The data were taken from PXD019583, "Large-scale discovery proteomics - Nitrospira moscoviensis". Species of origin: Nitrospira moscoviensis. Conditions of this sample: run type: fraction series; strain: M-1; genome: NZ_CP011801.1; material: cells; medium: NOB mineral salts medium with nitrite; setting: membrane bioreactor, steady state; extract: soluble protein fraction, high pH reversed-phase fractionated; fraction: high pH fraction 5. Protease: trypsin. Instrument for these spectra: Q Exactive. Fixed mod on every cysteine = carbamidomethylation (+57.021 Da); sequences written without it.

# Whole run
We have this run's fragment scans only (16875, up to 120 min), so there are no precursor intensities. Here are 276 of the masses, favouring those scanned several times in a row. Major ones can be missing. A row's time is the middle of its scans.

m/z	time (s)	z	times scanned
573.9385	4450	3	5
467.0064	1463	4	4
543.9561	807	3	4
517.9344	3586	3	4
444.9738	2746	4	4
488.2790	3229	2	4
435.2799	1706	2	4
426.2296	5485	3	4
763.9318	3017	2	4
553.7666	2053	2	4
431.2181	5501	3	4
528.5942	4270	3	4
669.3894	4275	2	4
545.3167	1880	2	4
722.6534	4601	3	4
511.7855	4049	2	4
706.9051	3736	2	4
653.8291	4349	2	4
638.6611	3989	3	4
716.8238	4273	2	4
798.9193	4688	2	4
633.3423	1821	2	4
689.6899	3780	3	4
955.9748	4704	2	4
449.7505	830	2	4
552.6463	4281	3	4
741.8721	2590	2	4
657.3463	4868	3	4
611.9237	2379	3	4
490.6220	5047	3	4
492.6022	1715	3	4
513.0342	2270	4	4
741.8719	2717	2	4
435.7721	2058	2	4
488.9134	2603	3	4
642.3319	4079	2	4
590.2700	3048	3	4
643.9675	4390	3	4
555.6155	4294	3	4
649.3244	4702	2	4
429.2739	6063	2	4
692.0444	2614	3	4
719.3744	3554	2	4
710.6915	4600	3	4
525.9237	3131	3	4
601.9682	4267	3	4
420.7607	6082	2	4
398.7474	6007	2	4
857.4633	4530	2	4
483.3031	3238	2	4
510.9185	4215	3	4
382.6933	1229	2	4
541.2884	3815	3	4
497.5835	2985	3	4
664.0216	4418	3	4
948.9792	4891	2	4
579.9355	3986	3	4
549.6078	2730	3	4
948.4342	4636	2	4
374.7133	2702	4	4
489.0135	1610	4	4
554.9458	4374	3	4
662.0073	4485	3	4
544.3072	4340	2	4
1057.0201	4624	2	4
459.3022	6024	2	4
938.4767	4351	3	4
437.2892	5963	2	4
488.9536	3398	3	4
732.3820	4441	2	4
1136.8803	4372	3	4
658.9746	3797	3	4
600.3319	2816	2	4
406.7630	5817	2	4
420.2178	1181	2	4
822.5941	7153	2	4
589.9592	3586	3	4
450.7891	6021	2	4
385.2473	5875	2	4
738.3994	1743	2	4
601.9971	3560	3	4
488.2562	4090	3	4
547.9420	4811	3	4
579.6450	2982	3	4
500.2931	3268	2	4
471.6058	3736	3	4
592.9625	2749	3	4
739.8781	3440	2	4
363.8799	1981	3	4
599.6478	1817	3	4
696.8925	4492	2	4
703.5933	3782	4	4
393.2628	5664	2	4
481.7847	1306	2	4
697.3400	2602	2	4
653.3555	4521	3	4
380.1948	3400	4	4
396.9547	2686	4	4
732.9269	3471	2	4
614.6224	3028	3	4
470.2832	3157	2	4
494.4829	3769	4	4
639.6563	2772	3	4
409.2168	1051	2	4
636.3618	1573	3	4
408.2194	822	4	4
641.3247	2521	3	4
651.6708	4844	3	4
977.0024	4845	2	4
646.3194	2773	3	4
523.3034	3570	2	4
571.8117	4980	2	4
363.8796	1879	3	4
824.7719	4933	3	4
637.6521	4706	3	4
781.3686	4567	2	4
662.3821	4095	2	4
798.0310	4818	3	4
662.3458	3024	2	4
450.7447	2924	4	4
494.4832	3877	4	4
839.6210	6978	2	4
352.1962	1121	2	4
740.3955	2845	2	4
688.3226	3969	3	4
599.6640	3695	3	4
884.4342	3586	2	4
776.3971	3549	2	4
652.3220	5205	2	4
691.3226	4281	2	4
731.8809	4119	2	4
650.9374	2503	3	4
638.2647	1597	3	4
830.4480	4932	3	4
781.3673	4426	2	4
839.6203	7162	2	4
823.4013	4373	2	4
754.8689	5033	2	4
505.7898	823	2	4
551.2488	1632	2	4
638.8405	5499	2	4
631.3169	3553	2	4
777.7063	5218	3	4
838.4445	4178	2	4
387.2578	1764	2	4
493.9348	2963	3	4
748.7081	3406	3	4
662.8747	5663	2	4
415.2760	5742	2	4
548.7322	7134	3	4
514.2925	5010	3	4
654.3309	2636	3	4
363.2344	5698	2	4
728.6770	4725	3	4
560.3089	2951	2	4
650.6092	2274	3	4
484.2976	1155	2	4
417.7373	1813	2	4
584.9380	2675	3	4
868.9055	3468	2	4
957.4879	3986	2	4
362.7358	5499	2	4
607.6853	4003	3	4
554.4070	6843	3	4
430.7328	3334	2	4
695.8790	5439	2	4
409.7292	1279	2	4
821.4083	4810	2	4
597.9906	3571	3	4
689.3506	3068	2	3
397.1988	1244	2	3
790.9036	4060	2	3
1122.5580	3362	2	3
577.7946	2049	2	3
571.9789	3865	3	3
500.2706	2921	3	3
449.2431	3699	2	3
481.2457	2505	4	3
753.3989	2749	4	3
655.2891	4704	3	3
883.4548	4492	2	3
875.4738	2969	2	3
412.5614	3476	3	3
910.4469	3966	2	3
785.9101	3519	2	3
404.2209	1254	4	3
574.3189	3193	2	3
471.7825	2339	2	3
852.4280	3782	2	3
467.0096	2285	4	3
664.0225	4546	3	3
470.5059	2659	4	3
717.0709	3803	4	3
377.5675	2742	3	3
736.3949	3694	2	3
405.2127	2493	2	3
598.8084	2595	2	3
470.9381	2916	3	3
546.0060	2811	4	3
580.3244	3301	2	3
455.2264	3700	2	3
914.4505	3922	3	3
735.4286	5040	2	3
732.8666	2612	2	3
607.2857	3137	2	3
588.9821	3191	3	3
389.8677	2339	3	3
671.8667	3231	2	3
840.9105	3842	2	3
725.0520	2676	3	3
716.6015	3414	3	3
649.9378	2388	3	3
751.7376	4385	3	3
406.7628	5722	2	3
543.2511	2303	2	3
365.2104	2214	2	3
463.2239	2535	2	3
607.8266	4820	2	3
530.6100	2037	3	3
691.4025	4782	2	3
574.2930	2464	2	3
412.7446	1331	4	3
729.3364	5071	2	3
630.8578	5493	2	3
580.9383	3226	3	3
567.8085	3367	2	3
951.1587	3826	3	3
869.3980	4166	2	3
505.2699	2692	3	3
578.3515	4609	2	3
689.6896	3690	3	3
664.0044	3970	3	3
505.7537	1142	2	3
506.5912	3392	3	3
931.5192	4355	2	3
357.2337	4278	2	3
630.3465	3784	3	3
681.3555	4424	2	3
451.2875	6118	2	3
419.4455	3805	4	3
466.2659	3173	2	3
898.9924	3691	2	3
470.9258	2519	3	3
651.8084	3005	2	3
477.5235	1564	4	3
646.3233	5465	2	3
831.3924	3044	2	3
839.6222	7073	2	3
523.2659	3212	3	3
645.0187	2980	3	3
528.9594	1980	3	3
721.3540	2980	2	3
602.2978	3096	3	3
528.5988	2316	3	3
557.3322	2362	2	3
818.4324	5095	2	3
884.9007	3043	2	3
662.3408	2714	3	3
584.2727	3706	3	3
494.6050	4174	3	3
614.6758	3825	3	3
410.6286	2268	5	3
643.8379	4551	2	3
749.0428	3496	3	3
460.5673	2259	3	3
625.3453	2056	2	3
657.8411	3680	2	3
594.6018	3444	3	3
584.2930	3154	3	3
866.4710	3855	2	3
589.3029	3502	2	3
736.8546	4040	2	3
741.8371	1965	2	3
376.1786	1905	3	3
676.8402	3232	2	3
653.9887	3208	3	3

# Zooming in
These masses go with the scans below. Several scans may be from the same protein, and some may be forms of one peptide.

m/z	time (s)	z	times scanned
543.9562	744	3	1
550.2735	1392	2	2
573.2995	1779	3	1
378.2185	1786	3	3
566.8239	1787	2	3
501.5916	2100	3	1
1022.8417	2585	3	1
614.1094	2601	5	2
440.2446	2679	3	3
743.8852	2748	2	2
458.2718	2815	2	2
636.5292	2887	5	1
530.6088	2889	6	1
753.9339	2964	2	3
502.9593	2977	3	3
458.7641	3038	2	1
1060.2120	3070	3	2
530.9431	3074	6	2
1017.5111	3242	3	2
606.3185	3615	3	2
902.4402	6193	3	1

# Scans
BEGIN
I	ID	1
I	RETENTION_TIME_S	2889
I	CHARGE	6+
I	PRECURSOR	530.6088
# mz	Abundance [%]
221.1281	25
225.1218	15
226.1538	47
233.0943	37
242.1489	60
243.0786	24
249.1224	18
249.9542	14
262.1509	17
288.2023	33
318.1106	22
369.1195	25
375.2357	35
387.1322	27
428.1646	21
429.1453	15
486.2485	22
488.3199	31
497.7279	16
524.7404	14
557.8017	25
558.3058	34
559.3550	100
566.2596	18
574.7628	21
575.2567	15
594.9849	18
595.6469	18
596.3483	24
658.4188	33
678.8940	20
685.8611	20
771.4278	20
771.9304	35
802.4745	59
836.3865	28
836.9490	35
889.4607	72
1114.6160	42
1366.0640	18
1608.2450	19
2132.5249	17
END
Fragment annotation:
221.1281: a2
249.1224: b2
318.1106: MAD internal
524.7404: b9-17(2+)
557.8017: y10(2+)
558.3058: y15(3+)
574.7628: b10-18(2+)
575.2567: b10-17(2+)
771.4278: y14(2+)
771.9304: y14(2+) 13C
836.3865: b7
836.9490: y15(2+)
889.4607: y8
1114.6160: y10
Possible identities: {"FTDKQSETQTVLQMADLKPKPATEESKK": 0.60}

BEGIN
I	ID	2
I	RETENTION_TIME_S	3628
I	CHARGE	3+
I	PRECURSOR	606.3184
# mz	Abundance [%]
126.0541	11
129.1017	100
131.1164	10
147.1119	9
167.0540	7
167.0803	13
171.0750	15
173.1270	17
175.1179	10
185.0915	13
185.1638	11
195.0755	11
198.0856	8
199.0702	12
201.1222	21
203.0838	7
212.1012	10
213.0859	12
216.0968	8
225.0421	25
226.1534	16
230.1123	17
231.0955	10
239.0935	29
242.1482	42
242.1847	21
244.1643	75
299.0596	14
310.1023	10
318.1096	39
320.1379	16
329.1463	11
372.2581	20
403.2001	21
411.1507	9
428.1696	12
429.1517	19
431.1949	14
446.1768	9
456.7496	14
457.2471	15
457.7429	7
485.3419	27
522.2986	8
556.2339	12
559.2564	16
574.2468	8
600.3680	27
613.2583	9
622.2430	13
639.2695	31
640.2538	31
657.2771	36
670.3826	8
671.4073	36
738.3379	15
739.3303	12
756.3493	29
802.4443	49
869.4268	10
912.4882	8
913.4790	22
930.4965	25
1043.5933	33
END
Fragment annotation:
129.1017: y1-18
147.1119: y1
173.1270: TV-28 internal
198.0856: b2-18
199.0702: b2-17
201.1222: TV internal
203.0838: MA internal
212.1012: TQ-18 internal
213.0859: ET-18 internal
216.0968: b2
226.1534: y2-18
230.1123: TQ internal
231.0955: ET internal
242.1482: LQ internal
242.1847: LK internal
244.1643: y2
318.1096: MAD internal
372.2581: y3
431.1949: MADL internal
456.7496: y8-18(2+)
457.2471: y8-18(2+) 13C
485.3419: y4
522.2986: y9(2+)
556.2339: b5-18
574.2468: b5
600.3680: y5
657.2771: b6-18
671.4073: y6
756.3493: b7-18
802.4443: y7
869.4268: b8-18
912.4882: y8-18
913.4790: y8-17
930.4965: y8
1043.5933: y9
Possible identities: {"QSETQTVLQMADLKPK": 0.99}

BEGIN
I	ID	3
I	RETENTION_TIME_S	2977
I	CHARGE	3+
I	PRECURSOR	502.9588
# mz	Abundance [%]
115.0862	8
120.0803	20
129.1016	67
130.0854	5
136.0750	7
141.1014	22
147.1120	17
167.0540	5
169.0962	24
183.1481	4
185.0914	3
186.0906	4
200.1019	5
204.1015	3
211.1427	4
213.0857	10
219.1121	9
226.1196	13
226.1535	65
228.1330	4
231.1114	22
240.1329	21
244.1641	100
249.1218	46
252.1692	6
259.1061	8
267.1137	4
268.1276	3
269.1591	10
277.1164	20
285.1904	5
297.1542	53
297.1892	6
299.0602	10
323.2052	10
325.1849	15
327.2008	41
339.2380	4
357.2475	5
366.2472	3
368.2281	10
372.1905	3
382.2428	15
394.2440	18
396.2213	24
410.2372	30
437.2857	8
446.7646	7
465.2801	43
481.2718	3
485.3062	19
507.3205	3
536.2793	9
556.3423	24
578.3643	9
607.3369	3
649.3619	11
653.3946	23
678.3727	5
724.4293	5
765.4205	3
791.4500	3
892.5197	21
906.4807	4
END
Fragment annotation:
120.0803: Imm-F
129.1016: y1-18
130.0854: y1-17
147.1120: y1
200.1019: AGA internal
226.1196: PAG internal
226.1535: y2-18
240.1329: PAA internal
244.1641: y2
249.1218: a2
259.1061: b2-18
277.1164: b2
297.1542: APAG internal
297.1892: KPA internal
323.2052: PKP internal
327.2008: y7(2+)
339.2380: y3-18
357.2475: y3
368.2281: KPAA internal
372.1905: b3-18
394.2440: PKPA internal
410.2372: PAGAI internal
446.7646: y10(2+)
465.2801: PKPAA internal
485.3062: y5
556.3423: y6
653.3946: y7
724.4293: y8
765.4205: b7-18
892.5197: y10
Possible identities: {"EFLPKPAAPAGAIPK": 0.99}

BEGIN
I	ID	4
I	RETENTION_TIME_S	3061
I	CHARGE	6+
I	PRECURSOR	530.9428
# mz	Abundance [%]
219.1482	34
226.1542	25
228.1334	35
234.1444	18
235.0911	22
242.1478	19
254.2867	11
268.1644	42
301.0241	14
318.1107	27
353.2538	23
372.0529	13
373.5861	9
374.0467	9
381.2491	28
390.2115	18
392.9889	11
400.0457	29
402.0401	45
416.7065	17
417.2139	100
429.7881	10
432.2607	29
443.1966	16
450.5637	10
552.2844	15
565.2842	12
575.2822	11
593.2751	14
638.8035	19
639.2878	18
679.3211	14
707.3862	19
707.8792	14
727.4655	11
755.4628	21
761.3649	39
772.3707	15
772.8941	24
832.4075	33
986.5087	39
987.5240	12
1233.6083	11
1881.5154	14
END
Fragment annotation:
234.1444: y2
593.2751: y5
638.8035: b11-18(2+)
707.3862: y13(2+)
761.3649: y7
772.8941: y14(2+)
986.5087: y9
Possible identities: {"KFTDKQSETQTVLQMADLKPKPATEESK picked at isotope +2": 0.60}

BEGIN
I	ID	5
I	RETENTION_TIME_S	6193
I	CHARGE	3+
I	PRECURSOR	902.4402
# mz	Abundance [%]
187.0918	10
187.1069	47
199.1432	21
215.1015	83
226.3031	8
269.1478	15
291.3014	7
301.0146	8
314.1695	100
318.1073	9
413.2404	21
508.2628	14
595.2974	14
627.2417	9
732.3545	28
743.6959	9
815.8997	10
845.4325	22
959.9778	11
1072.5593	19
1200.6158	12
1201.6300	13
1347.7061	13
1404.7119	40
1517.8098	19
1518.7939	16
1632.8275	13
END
Fragment annotation:
187.1069: a2
199.1432: VV internal
215.1015: b2
314.1695: b3
413.2404: b4
508.2628: y3
595.2974: y4
732.3545: y5
845.4325: y6
959.9778: y17(2+)
1072.5593: y8
1200.6158: y9
1347.7061: y10
1404.7119: y11
1517.8098: y12
1632.8275: y13
Possible identities: {"DVVVMAGDGGTADIGFQQVLHSWFR": 0.99}

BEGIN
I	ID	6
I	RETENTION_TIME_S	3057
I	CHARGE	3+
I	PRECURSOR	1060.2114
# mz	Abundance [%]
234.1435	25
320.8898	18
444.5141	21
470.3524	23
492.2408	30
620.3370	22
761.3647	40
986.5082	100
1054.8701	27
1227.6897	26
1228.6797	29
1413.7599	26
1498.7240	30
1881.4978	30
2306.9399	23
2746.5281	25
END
Fragment annotation:
234.1435: y2
492.2408: b4
620.3370: b5
761.3647: y7
986.5082: y9
1227.6897: y11
1413.7599: y13
Possible identities: {"KFTDKQSETQTVLQMADLKPKPATEESK": 0.90}

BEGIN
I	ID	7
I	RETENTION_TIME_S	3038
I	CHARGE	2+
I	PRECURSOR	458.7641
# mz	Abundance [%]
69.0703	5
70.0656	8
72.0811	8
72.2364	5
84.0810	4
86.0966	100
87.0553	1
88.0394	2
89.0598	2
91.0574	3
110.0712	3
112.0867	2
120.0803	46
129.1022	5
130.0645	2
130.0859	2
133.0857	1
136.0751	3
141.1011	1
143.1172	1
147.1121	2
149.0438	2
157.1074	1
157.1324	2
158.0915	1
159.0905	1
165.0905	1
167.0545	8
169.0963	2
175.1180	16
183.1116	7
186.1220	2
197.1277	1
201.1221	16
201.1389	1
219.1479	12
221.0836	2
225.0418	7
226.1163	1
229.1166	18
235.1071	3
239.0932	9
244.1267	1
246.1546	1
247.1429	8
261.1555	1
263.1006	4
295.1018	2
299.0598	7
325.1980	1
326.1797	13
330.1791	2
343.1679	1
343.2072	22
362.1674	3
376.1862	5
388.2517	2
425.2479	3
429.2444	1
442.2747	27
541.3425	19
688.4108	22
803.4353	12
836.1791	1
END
Fragment annotation:
70.0656: Imm-P
72.0811: Imm-V
86.0966: Imm-L/I
112.0867: Imm-R-17
120.0803: Imm-F
141.1011: PA-28 internal
157.1074: y1-18
158.0915: y1-17
169.0963: PA internal
175.1180: y1
197.1277: VP internal
201.1221: a2
219.1479: FV-28 internal
229.1166: b2
235.1071: N(+0.98)F-28 internal
246.1546: y2
247.1429: FV internal
263.1006: N(+0.98)F internal
325.1980: y3-18
326.1797: y3-17
343.2072: y3
362.1674: N(+0.98)FV internal
376.1862: b3
425.2479: y4-17
442.2747: y4
541.3425: y5
688.4108: y6
803.4353: y7
Possible identities: {"IN(+0.98)FVVPAR": 0.99}

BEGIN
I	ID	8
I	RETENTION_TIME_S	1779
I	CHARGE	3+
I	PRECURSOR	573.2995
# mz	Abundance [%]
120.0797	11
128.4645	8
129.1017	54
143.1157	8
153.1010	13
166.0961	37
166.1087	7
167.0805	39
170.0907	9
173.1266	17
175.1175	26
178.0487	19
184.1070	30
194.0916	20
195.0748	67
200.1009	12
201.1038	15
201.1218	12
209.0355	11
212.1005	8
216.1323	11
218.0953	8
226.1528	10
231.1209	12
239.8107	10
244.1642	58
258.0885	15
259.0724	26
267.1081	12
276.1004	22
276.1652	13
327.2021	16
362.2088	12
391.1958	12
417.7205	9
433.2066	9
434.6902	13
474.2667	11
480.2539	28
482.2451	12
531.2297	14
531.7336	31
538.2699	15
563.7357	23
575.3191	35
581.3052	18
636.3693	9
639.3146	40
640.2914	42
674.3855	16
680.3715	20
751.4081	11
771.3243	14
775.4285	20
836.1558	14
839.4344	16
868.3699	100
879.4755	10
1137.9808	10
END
Fragment annotation:
120.0797: Imm-F
129.1017: y1-18
216.1323: b2
226.1528: y2-18
244.1642: y2
327.2021: y3-64
391.1958: y3
474.2667: y4-64
482.2451: b4
538.2699: y4
575.3191: y5-64
581.3052: b5
639.3146: y5
674.3855: y6-64
680.3715: b6
751.4081: b7
775.4285: y7-64
839.4344: y7
879.4755: b8
Possible identities: {"SKHEVVAQTVTFM(+15.99)PK": 0.99}

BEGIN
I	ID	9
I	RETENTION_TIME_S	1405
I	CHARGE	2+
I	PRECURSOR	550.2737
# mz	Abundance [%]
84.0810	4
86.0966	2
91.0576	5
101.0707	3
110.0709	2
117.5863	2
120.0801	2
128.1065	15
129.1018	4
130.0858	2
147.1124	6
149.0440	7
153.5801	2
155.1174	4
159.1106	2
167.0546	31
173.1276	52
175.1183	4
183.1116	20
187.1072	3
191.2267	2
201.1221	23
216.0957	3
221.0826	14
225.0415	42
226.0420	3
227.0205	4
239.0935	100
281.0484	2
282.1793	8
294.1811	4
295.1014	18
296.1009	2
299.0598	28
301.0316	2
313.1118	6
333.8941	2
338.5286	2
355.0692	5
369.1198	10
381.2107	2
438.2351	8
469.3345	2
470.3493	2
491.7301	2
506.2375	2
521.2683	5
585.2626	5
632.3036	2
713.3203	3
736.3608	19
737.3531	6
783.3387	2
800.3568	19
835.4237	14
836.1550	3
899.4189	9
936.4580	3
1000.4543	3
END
Fragment annotation:
84.0810: Imm-K-17
101.0707: Imm-Q
120.0801: Imm-F
129.1018: y1-18
130.0858: y1-17
147.1124: y1
173.1276: a2
183.1116: b2-18
201.1221: b2
282.1793: b3-18
294.1811: y2
381.2107: y3
438.2351: y4
491.7301: y9-18(2+)
521.2683: y5-64
585.2626: y5
713.3203: y6
736.3608: y7-64
783.3387: y7-17
800.3568: y7
835.4237: y8-64
899.4189: y8
1000.4543: y9
Possible identities: {"VTVSQM(+15.99)GSFK": 0.99}

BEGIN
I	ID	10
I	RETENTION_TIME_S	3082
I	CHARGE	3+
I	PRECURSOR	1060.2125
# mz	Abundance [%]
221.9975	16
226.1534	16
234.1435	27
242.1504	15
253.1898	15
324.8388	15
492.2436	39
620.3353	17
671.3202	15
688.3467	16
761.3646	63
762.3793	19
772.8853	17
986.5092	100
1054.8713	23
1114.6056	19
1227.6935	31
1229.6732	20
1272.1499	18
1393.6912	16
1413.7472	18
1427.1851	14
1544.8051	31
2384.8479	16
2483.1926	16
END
The same precursor as scan 6 and at about the same time. Shared peaks include scan 6's b4, b5, y2, y7, y9, y11 and y13.
Fragment annotation:
226.1534: KP internal
234.1435: y2
242.1504: LQ internal
492.2436: b4
620.3353: b5
688.3467: b12-18(2+)
761.3646: y7
986.5092: y9
1114.6056: y10
1227.6935: y11
1393.6912: b12
1413.7472: y13
1544.8051: y14
Possible identities: {"KFTDKQSETQTVLQMADLKPKPATEESK": 0.90}

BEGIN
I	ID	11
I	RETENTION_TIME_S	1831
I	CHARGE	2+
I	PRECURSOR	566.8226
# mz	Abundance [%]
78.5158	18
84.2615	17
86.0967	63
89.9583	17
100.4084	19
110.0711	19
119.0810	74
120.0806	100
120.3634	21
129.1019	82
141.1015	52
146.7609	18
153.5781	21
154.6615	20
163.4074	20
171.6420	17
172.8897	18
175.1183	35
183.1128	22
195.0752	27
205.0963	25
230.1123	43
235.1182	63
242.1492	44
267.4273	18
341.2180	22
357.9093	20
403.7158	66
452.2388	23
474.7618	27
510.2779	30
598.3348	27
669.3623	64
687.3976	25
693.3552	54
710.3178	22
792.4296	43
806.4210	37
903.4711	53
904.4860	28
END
Fragment annotation:
86.0967: Imm-L/I
120.0806: Imm-F
175.1183: y1
242.1492: b3
341.2180: b4
474.7618: y9(2+)
510.2779: y10(2+)
693.3552: y6
792.4296: y7
Possible identities: {"IAGVVKFEGGR": 0.98}

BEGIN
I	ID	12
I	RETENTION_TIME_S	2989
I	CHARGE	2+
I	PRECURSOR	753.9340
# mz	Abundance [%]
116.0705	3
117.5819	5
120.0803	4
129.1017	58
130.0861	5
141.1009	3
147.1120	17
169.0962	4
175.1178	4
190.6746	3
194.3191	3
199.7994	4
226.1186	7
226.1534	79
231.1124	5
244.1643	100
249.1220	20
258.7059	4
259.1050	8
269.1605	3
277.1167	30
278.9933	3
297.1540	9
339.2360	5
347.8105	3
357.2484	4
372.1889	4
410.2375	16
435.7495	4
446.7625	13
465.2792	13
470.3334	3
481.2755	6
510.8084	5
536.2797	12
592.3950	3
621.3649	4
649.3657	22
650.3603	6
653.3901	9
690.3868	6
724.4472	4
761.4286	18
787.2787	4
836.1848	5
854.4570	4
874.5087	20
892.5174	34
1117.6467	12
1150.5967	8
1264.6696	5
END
The same neutral mass as scan 3, in a different charge state and at about the same time. Recurring here: scan 3's b2, y1, y2, y3, y7, y10 and y10(2+).
Fragment annotation:
120.0803: Imm-F
129.1017: y1-18
130.0861: y1-17
141.1009: PA-28 internal
147.1120: y1
169.0962: PA internal
226.1186: PAG internal
226.1534: y2-18
244.1643: y2
249.1220: a2
259.1050: b2-18
277.1167: b2
297.1540: APAG internal
339.2360: y3-18
357.2484: y3
372.1889: b3-18
410.2375: PAGAI internal
446.7625: y10(2+)
465.2792: PKPAA internal
510.8084: y11(2+)
653.3901: y7
892.5174: y10
Possible identities: {"EFLPKPAAPAGAIPK": 0.99}

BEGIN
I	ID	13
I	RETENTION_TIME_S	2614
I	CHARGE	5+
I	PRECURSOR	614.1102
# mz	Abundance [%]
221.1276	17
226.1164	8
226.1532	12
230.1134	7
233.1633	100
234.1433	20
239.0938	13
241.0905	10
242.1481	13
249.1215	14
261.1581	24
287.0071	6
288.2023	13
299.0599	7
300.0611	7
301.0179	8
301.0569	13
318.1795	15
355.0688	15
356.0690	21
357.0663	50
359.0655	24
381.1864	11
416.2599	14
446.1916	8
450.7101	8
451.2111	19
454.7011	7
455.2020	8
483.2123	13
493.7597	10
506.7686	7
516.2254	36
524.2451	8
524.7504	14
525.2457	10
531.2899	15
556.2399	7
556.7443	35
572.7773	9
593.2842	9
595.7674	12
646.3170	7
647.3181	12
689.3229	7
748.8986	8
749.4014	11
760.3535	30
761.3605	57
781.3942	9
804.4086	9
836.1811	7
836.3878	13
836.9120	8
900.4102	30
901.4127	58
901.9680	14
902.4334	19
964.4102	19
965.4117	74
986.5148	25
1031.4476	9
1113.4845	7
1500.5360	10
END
Against scan 6, this peptide measures about 112.10 Da lighter. Shared peaks include that scan's y2, y7 and y9.
Fragment annotation:
221.1276: a2
234.1433: y2
249.1215: b2
381.1864: y7(2+)
493.7597: y9(2+)
524.2451: b9-18(2+)
593.2842: y5
646.3170: y6-18
689.3229: b6-18
761.3605: y7
836.3878: b7
986.5148: y9
Possible identities: {"FTDKQSETQTVLQM(+15.99)ADLKPKPATEESK": 0.60}
Probably co-isolated: LFGM(+15.99)NDDQIR/2 at m/z 612.78, with b2 261.1581, y2 288.2023, b3 318.1795, y3 416.2599, y4 531.2899, y6 760.3535, y8 964.4102

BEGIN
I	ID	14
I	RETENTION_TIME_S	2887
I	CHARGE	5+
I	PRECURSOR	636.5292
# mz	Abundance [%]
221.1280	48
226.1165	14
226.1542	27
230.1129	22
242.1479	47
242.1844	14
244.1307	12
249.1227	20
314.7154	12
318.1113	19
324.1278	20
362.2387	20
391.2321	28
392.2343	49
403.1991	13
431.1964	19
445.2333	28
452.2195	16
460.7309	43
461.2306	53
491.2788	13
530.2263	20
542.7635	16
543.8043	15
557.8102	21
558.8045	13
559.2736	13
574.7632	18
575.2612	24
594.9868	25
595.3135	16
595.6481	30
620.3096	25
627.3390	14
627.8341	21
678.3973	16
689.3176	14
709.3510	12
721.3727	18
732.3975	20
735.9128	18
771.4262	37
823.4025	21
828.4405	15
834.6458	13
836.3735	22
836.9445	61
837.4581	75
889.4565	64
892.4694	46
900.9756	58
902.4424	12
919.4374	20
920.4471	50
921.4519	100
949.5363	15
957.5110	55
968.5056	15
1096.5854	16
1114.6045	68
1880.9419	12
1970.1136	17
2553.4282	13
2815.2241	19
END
Fragment annotation:
221.1280: a2
226.1542: KP internal
230.1129: TQ internal
242.1479: LQ internal
242.1844: LK internal
249.1227: b2
318.1113: MAD internal
362.2387: y3
431.1964: MADL internal
445.2333: y8(2+)
491.2788: y4
557.8102: y10(2+)
574.7632: b10-18(2+)
575.2612: b10-17(2+)
620.3096: b5
678.3973: y12(2+)
689.3176: b6-18
721.3727: y6
735.9128: y13(2+)
771.4262: y14(2+)
828.4405: y15-17(2+)
836.3735: b7
836.9445: y15(2+)
889.4565: y8
892.4694: y16-17(2+)
900.9756: y16(2+)
957.5110: y17(2+)
1096.5854: y10-18
1114.6045: y10
Possible identities: {"FTDKQSETQTVLQMADLKPKPATEESKK": 0.99}

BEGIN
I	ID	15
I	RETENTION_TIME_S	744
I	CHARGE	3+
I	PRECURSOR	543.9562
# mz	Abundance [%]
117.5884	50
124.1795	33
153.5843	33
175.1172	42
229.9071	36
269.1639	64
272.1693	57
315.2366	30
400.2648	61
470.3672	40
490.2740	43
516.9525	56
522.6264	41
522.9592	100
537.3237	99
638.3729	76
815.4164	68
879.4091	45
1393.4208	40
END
Fragment annotation:
175.1172: y1
269.1639: y4(2+)
272.1693: y2
400.2648: y3
490.2740: b4
522.6264: p-64(3+)
537.3237: y4
638.3729: y5
815.4164: b8-64
879.4091: b8
Possible identities: {"RYVAM(+15.99)GGQITHKPR": 0.99}

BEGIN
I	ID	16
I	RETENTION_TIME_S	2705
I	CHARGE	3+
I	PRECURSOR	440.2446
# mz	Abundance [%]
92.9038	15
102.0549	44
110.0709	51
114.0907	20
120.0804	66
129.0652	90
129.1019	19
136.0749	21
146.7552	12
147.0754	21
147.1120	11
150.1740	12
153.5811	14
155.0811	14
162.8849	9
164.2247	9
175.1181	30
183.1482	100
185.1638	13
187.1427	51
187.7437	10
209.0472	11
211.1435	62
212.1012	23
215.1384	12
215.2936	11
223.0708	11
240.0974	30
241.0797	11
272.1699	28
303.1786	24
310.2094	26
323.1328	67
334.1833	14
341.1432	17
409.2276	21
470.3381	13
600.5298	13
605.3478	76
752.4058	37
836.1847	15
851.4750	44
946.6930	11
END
Fragment annotation:
102.0549: a1
110.0709: Imm-H
120.0804: Imm-F
175.1181: y1
240.0974: b2-18
241.0797: b2-17
272.1699: y2
303.1786: y5(2+)
310.2094: PIV internal
334.1833: PVH internal
409.2276: y3
605.3478: y5
752.4058: y6
851.4750: y7
Possible identities: {"EQPIVFPVHPR": 0.99}

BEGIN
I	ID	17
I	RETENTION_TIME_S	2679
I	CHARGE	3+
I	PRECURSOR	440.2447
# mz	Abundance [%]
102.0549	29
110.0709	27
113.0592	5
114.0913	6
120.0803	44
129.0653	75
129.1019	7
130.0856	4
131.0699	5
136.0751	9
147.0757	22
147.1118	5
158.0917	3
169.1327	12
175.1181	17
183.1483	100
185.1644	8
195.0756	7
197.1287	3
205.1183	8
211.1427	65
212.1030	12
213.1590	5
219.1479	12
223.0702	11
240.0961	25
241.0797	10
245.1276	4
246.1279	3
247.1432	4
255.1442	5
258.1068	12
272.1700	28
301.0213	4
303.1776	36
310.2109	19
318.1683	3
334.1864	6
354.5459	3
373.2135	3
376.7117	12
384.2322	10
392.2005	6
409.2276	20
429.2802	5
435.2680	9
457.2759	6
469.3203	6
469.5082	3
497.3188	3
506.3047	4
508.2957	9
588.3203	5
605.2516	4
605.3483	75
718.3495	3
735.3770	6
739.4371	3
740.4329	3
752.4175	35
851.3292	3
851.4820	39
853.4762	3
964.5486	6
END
The same precursor as scan 16 and at about the same time. The peaks in common include scan 16's y1, y2, y3, y5, y5(2+), y6 and y7.
Fragment annotation:
102.0549: a1
110.0709: Imm-H
120.0803: Imm-F
158.0917: y1-17
169.1327: PV-28 internal
175.1181: y1
183.1483: PI-28 internal
185.1644: IV-28 internal
197.1287: PV internal
205.1183: y3(2+)
211.1427: PI internal
213.1590: IV internal
219.1479: VF-28 internal
240.0961: b2-18
241.0797: b2-17
245.1276: FP internal
247.1432: VF internal
255.1442: y2-17
258.1068: b2
272.1700: y2
303.1776: y5(2+)
310.2109: PIV internal
334.1864: PVH internal
354.5459: y9(3+)
376.7117: y6(2+)
392.2005: y3-17
409.2276: y3
457.2759: PIVF internal
508.2957: y4
588.3203: y5-17
605.3483: y5
752.4175: y6
851.4820: y7
Possible identities: {"EQPIVFPVHPR": 0.99}
Probably co-isolated: RLNISNDAFIR/3 at m/z 440.24, with b3 384.2322, y3 435.2680, b4 497.3188, y4 506.3047, y6 735.3770

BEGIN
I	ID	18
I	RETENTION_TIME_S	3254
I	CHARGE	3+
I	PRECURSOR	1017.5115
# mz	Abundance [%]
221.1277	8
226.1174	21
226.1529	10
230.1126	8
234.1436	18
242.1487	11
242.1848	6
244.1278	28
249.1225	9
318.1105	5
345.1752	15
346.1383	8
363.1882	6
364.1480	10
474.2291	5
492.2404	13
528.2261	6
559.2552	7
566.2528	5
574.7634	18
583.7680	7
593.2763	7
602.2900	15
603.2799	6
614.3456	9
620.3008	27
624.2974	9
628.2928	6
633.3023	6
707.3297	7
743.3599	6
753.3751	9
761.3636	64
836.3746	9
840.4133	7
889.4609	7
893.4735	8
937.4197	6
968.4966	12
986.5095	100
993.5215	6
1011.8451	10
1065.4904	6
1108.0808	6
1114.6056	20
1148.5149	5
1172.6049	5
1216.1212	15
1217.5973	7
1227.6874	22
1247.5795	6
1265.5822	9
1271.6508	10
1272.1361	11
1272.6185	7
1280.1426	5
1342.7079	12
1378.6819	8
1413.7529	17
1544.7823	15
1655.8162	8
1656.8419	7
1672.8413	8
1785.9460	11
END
Against scan 14, the neutral mass is about 128.10 Da lighter. Recurring here: that scan's b2, b5 and b7. Moved by the same mass: that scan's y3 to 234.1436 (y2 here), y4 to 363.1882 (y3 here), y6 to 593.2763 (y5 here), y8 to 761.3636 (y7 here), y10 to 986.5095 (y9 here).
Fragment annotation:
221.1277: a2
226.1529: KP internal
230.1126: TQ internal
234.1436: y2
242.1487: LQ internal
242.1848: LK internal
244.1278: DK internal
249.1225: b2
318.1105: MAD internal
345.1752: y3-18
346.1383: b3-18
363.1882: y3
364.1480: b3
474.2291: b4-18
492.2404: b4
528.2261: PATEE internal
574.7634: b10-18(2+)
583.7680: b10(2+)
593.2763: y5
602.2900: b5-18
603.2799: b5-17
614.3456: y11(2+)
620.3008: b5
624.2974: b11-18(2+)
633.3023: b11(2+)
707.3297: b6
743.3599: y7-18
761.3636: y7
836.3746: b7
889.4609: y8
893.4735: y16(2+)
937.4197: b8
968.4966: y9-18
986.5095: y9
993.5215: y18(2+)
1011.8451: p-17(3+)
1065.4904: b9
1108.0808: y20(2+)
1114.6056: y10
1148.5149: b10-18
1172.6049: y21(2+)
1216.1212: y22(2+)
1227.6874: y11
1247.5795: b11-18
1265.5822: b11
1271.6508: b23-17(2+)
1280.1426: b23(2+)
1342.7079: y12
1378.6819: b12
1413.7529: y13
1544.7823: y14
1655.8162: y15-17
1672.8413: y15
1785.9460: y16
Possible identities: {"FTDKQSETQTVLQMADLKPKPATEESK": 0.99}

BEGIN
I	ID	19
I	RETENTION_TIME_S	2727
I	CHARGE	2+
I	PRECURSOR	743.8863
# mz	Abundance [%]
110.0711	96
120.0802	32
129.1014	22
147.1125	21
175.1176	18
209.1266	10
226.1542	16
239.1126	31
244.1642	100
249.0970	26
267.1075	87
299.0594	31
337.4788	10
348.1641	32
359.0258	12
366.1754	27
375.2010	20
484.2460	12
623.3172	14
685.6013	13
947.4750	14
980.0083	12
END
Fragment annotation:
110.0711: Imm-H
120.0802: Imm-F
129.1014: y1-18
147.1125: y1
226.1542: y2-18
239.1126: a2
244.1642: y2
249.0970: b2-18
267.1075: b2
348.1641: b3-18
366.1754: b3
375.2010: y3
623.3172: y5
Possible identities: {"HEVVAQTVTFMPK": 0.99}

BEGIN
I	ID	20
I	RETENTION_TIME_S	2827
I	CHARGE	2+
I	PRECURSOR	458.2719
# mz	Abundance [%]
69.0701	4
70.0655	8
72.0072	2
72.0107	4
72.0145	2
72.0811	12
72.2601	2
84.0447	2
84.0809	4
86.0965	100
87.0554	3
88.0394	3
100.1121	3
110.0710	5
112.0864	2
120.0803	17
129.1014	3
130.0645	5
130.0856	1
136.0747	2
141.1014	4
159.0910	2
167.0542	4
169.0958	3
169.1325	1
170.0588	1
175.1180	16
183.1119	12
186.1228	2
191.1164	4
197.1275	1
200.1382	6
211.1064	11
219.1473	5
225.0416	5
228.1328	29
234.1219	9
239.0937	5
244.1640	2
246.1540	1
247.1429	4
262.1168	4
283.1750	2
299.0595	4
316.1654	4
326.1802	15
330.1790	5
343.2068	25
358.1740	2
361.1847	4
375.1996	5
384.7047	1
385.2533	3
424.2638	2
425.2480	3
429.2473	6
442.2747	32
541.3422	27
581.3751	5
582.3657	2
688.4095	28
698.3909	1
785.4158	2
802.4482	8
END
Relative to scan 7, this peptide measures about 0.98 Da lighter. Recurring here: that scan's y1, y2, y3, y4, y5 and y6. Shifted by that mass: scan 7's b2 to 228.1328, b3 to 375.1996, y7 to 802.4482.
Fragment annotation:
70.0655: Imm-P
72.0811: Imm-V
86.0965: Imm-L/I
87.0554: Imm-N
112.0864: Imm-R-17
120.0803: Imm-F
141.1014: PA-28 internal
169.0958: PA internal
169.1325: VP-28 internal
175.1180: y1
197.1275: VP internal
200.1382: a2
211.1064: b2-17
219.1473: FV-28 internal
228.1328: b2
234.1219: NF-28 internal
246.1540: y2
247.1429: FV internal
262.1168: NF internal
326.1802: y3-17
343.2068: y3
358.1740: b3-17
361.1847: NFV internal
375.1996: b3
424.2638: y4-18
425.2480: y4-17
442.2747: y4
541.3422: y5
688.4095: y6
802.4482: y7
Possible identities: {"INFVVPAR": 0.99}

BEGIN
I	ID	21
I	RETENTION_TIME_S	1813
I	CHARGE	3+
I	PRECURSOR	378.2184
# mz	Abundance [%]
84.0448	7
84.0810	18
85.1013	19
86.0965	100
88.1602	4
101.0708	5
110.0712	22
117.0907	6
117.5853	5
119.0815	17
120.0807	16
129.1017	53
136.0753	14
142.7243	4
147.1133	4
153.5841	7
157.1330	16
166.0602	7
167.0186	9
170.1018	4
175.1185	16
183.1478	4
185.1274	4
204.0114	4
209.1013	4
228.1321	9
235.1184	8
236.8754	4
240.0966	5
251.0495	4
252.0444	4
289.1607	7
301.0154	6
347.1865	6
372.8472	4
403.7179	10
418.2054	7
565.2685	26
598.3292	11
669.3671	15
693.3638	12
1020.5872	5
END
Fragment annotation:
84.0448: Imm-E-18
84.0810: Imm-K-17
86.0965: Imm-L/I
120.0807: Imm-F
157.1330: a2
175.1185: y1
185.1274: b2
228.1321: AGV internal
289.1607: y3
347.1865: y6(2+)
418.2054: y4
565.2685: y5
693.3638: y6
Possible identities: {"IAGVVKFEGGR": 0.99}

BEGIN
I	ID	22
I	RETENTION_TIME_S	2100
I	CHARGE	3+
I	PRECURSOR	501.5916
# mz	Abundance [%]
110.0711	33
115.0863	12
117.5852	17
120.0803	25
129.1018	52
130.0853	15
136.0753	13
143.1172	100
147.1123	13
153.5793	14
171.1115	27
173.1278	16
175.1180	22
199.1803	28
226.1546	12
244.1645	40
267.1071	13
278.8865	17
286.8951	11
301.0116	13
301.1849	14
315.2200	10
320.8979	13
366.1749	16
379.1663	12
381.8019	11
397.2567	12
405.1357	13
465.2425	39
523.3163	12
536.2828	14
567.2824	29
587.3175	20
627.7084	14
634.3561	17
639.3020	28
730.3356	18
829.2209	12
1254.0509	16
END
Compared with scan 19, the neutral mass is about 15.99 Da heavier. Recurring here: that scan's b2, b3, y1 and y2.
Fragment annotation:
110.0711: Imm-H
120.0803: Imm-F
129.1018: y1-18
130.0853: y1-17
147.1123: y1
226.1546: y2-18
244.1645: y2
267.1071: b2
366.1749: b3
465.2425: b4
536.2828: b5
Possible identities: {"HEVVAQTVTFM(+15.99)PK": 0.99}

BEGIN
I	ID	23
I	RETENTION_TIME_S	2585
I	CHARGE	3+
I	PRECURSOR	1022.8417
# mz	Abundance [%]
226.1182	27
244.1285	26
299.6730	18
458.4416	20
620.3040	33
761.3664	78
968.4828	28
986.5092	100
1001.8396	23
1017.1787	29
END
Compared with scan 18, this peptide measures about 15.99 Da heavier. Shared peaks include scan 18's b5, y7 and y9.
Fragment annotation:
244.1285: DK internal
620.3040: b5
761.3664: y7
986.5092: y9
1017.1787: p-17(3+)
Possible identities: {"FTDKQSETQTVLQM(+15.99)ADLKPKPATEESK": 0.60}

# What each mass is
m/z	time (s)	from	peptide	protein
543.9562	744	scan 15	RYVAM(+15.99)GGQITHKPR	Putative Nitrite oxidoreductase, cytochrome c containing membrane subunit (A0A0K2GHE3)
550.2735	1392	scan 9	VTVSQM(+15.99)GSFK	forB
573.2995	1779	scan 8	SKHEVVAQTVTFM(+15.99)PK	ssb
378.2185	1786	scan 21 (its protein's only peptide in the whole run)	IAGVVKFEGGR	rpmA (rests on one peptide)
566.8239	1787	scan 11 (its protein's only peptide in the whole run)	IAGVVKFEGGR	rpmA (rests on one peptide)
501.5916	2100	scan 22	HEVVAQTVTFM(+15.99)PK	ssb
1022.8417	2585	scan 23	FTDKQSETQTVLQM(+15.99)ADLKPKPATEESK (uncertain)	Putative Nitrite oxidoreductase, cytochrome c containing membrane subunit (A0A0K2GHE3), if the peptide is right
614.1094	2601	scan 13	FTDKQSETQTVLQM(+15.99)ADLKPKPATEESK (uncertain)	Putative Nitrite oxidoreductase, cytochrome c containing membrane subunit (A0A0K2GHE3), if the peptide is right
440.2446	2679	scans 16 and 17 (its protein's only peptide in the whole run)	EQPIVFPVHPR	UDP-N-acetylglucosamine 2-epimerase-like protein (A0A0K2GFR0) (rests on one peptide)
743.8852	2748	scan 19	HEVVAQTVTFMPK	ssb
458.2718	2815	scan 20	INFVVPAR	Putative Nitrite oxidoreductase, cytochrome c containing membrane subunit (A0A0K2GHE3)
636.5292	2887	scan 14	FTDKQSETQTVLQMADLKPKPATEESKK	Putative Nitrite oxidoreductase, cytochrome c containing membrane subunit (A0A0K2GHE3)
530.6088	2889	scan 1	FTDKQSETQTVLQMADLKPKPATEESKK (uncertain)	Putative Nitrite oxidoreductase, cytochrome c containing membrane subunit (A0A0K2GHE3), if the peptide is right
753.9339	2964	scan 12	EFLPKPAAPAGAIPK	forB
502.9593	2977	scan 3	EFLPKPAAPAGAIPK	forB
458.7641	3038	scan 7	IN(+0.98)FVVPAR	Putative Nitrite oxidoreductase, cytochrome c containing membrane subunit (A0A0K2GHE3)
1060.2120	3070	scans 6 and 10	KFTDKQSETQTVLQMADLKPKPATEESK	Putative Nitrite oxidoreductase, cytochrome c containing membrane subunit (A0A0K2GHE3)
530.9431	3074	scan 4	KFTDKQSETQTVLQMADLKPKPATEESK picked at isotope +2 (uncertain)	Putative Nitrite oxidoreductase, cytochrome c containing membrane subunit (A0A0K2GHE3), if the peptide is right
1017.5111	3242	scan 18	FTDKQSETQTVLQMADLKPKPATEESK	Putative Nitrite oxidoreductase, cytochrome c containing membrane subunit (A0A0K2GHE3)
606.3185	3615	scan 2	QSETQTVLQMADLKPK	Putative Nitrite oxidoreductase, cytochrome c containing membrane subunit (A0A0K2GHE3)
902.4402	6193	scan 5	DVVVMAGDGGTADIGFQQVLHSWFR	forB

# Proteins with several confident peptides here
- Scans 2, 6, 7, 10, 14, 15, 18 and 20: 6 peptides of Putative Nitrite oxidoreductase, cytochrome c containing membrane subunit (NITMOv2_3640, A0A0K2GHE3). These scans cover residues 161-189, 305-312 and 333-346 of its 591 residues. Scans 1, 4, 13 and 23 may belong here too.
- Scans 3, 5, 9 and 12: 3 peptides of 2-oxoacid:ferredoxin oxidoreductase, beta subunit (forB, A0A0K2G8D4). These scans cover residues 33-42, 122-146 and 284-298 of its 299 residues.
- Scans 8, 19 and 22: 2 peptides of Single-stranded DNA-binding protein (ssb, A0A0K2G806). These scans cover residues 94-108 of its 136 residues.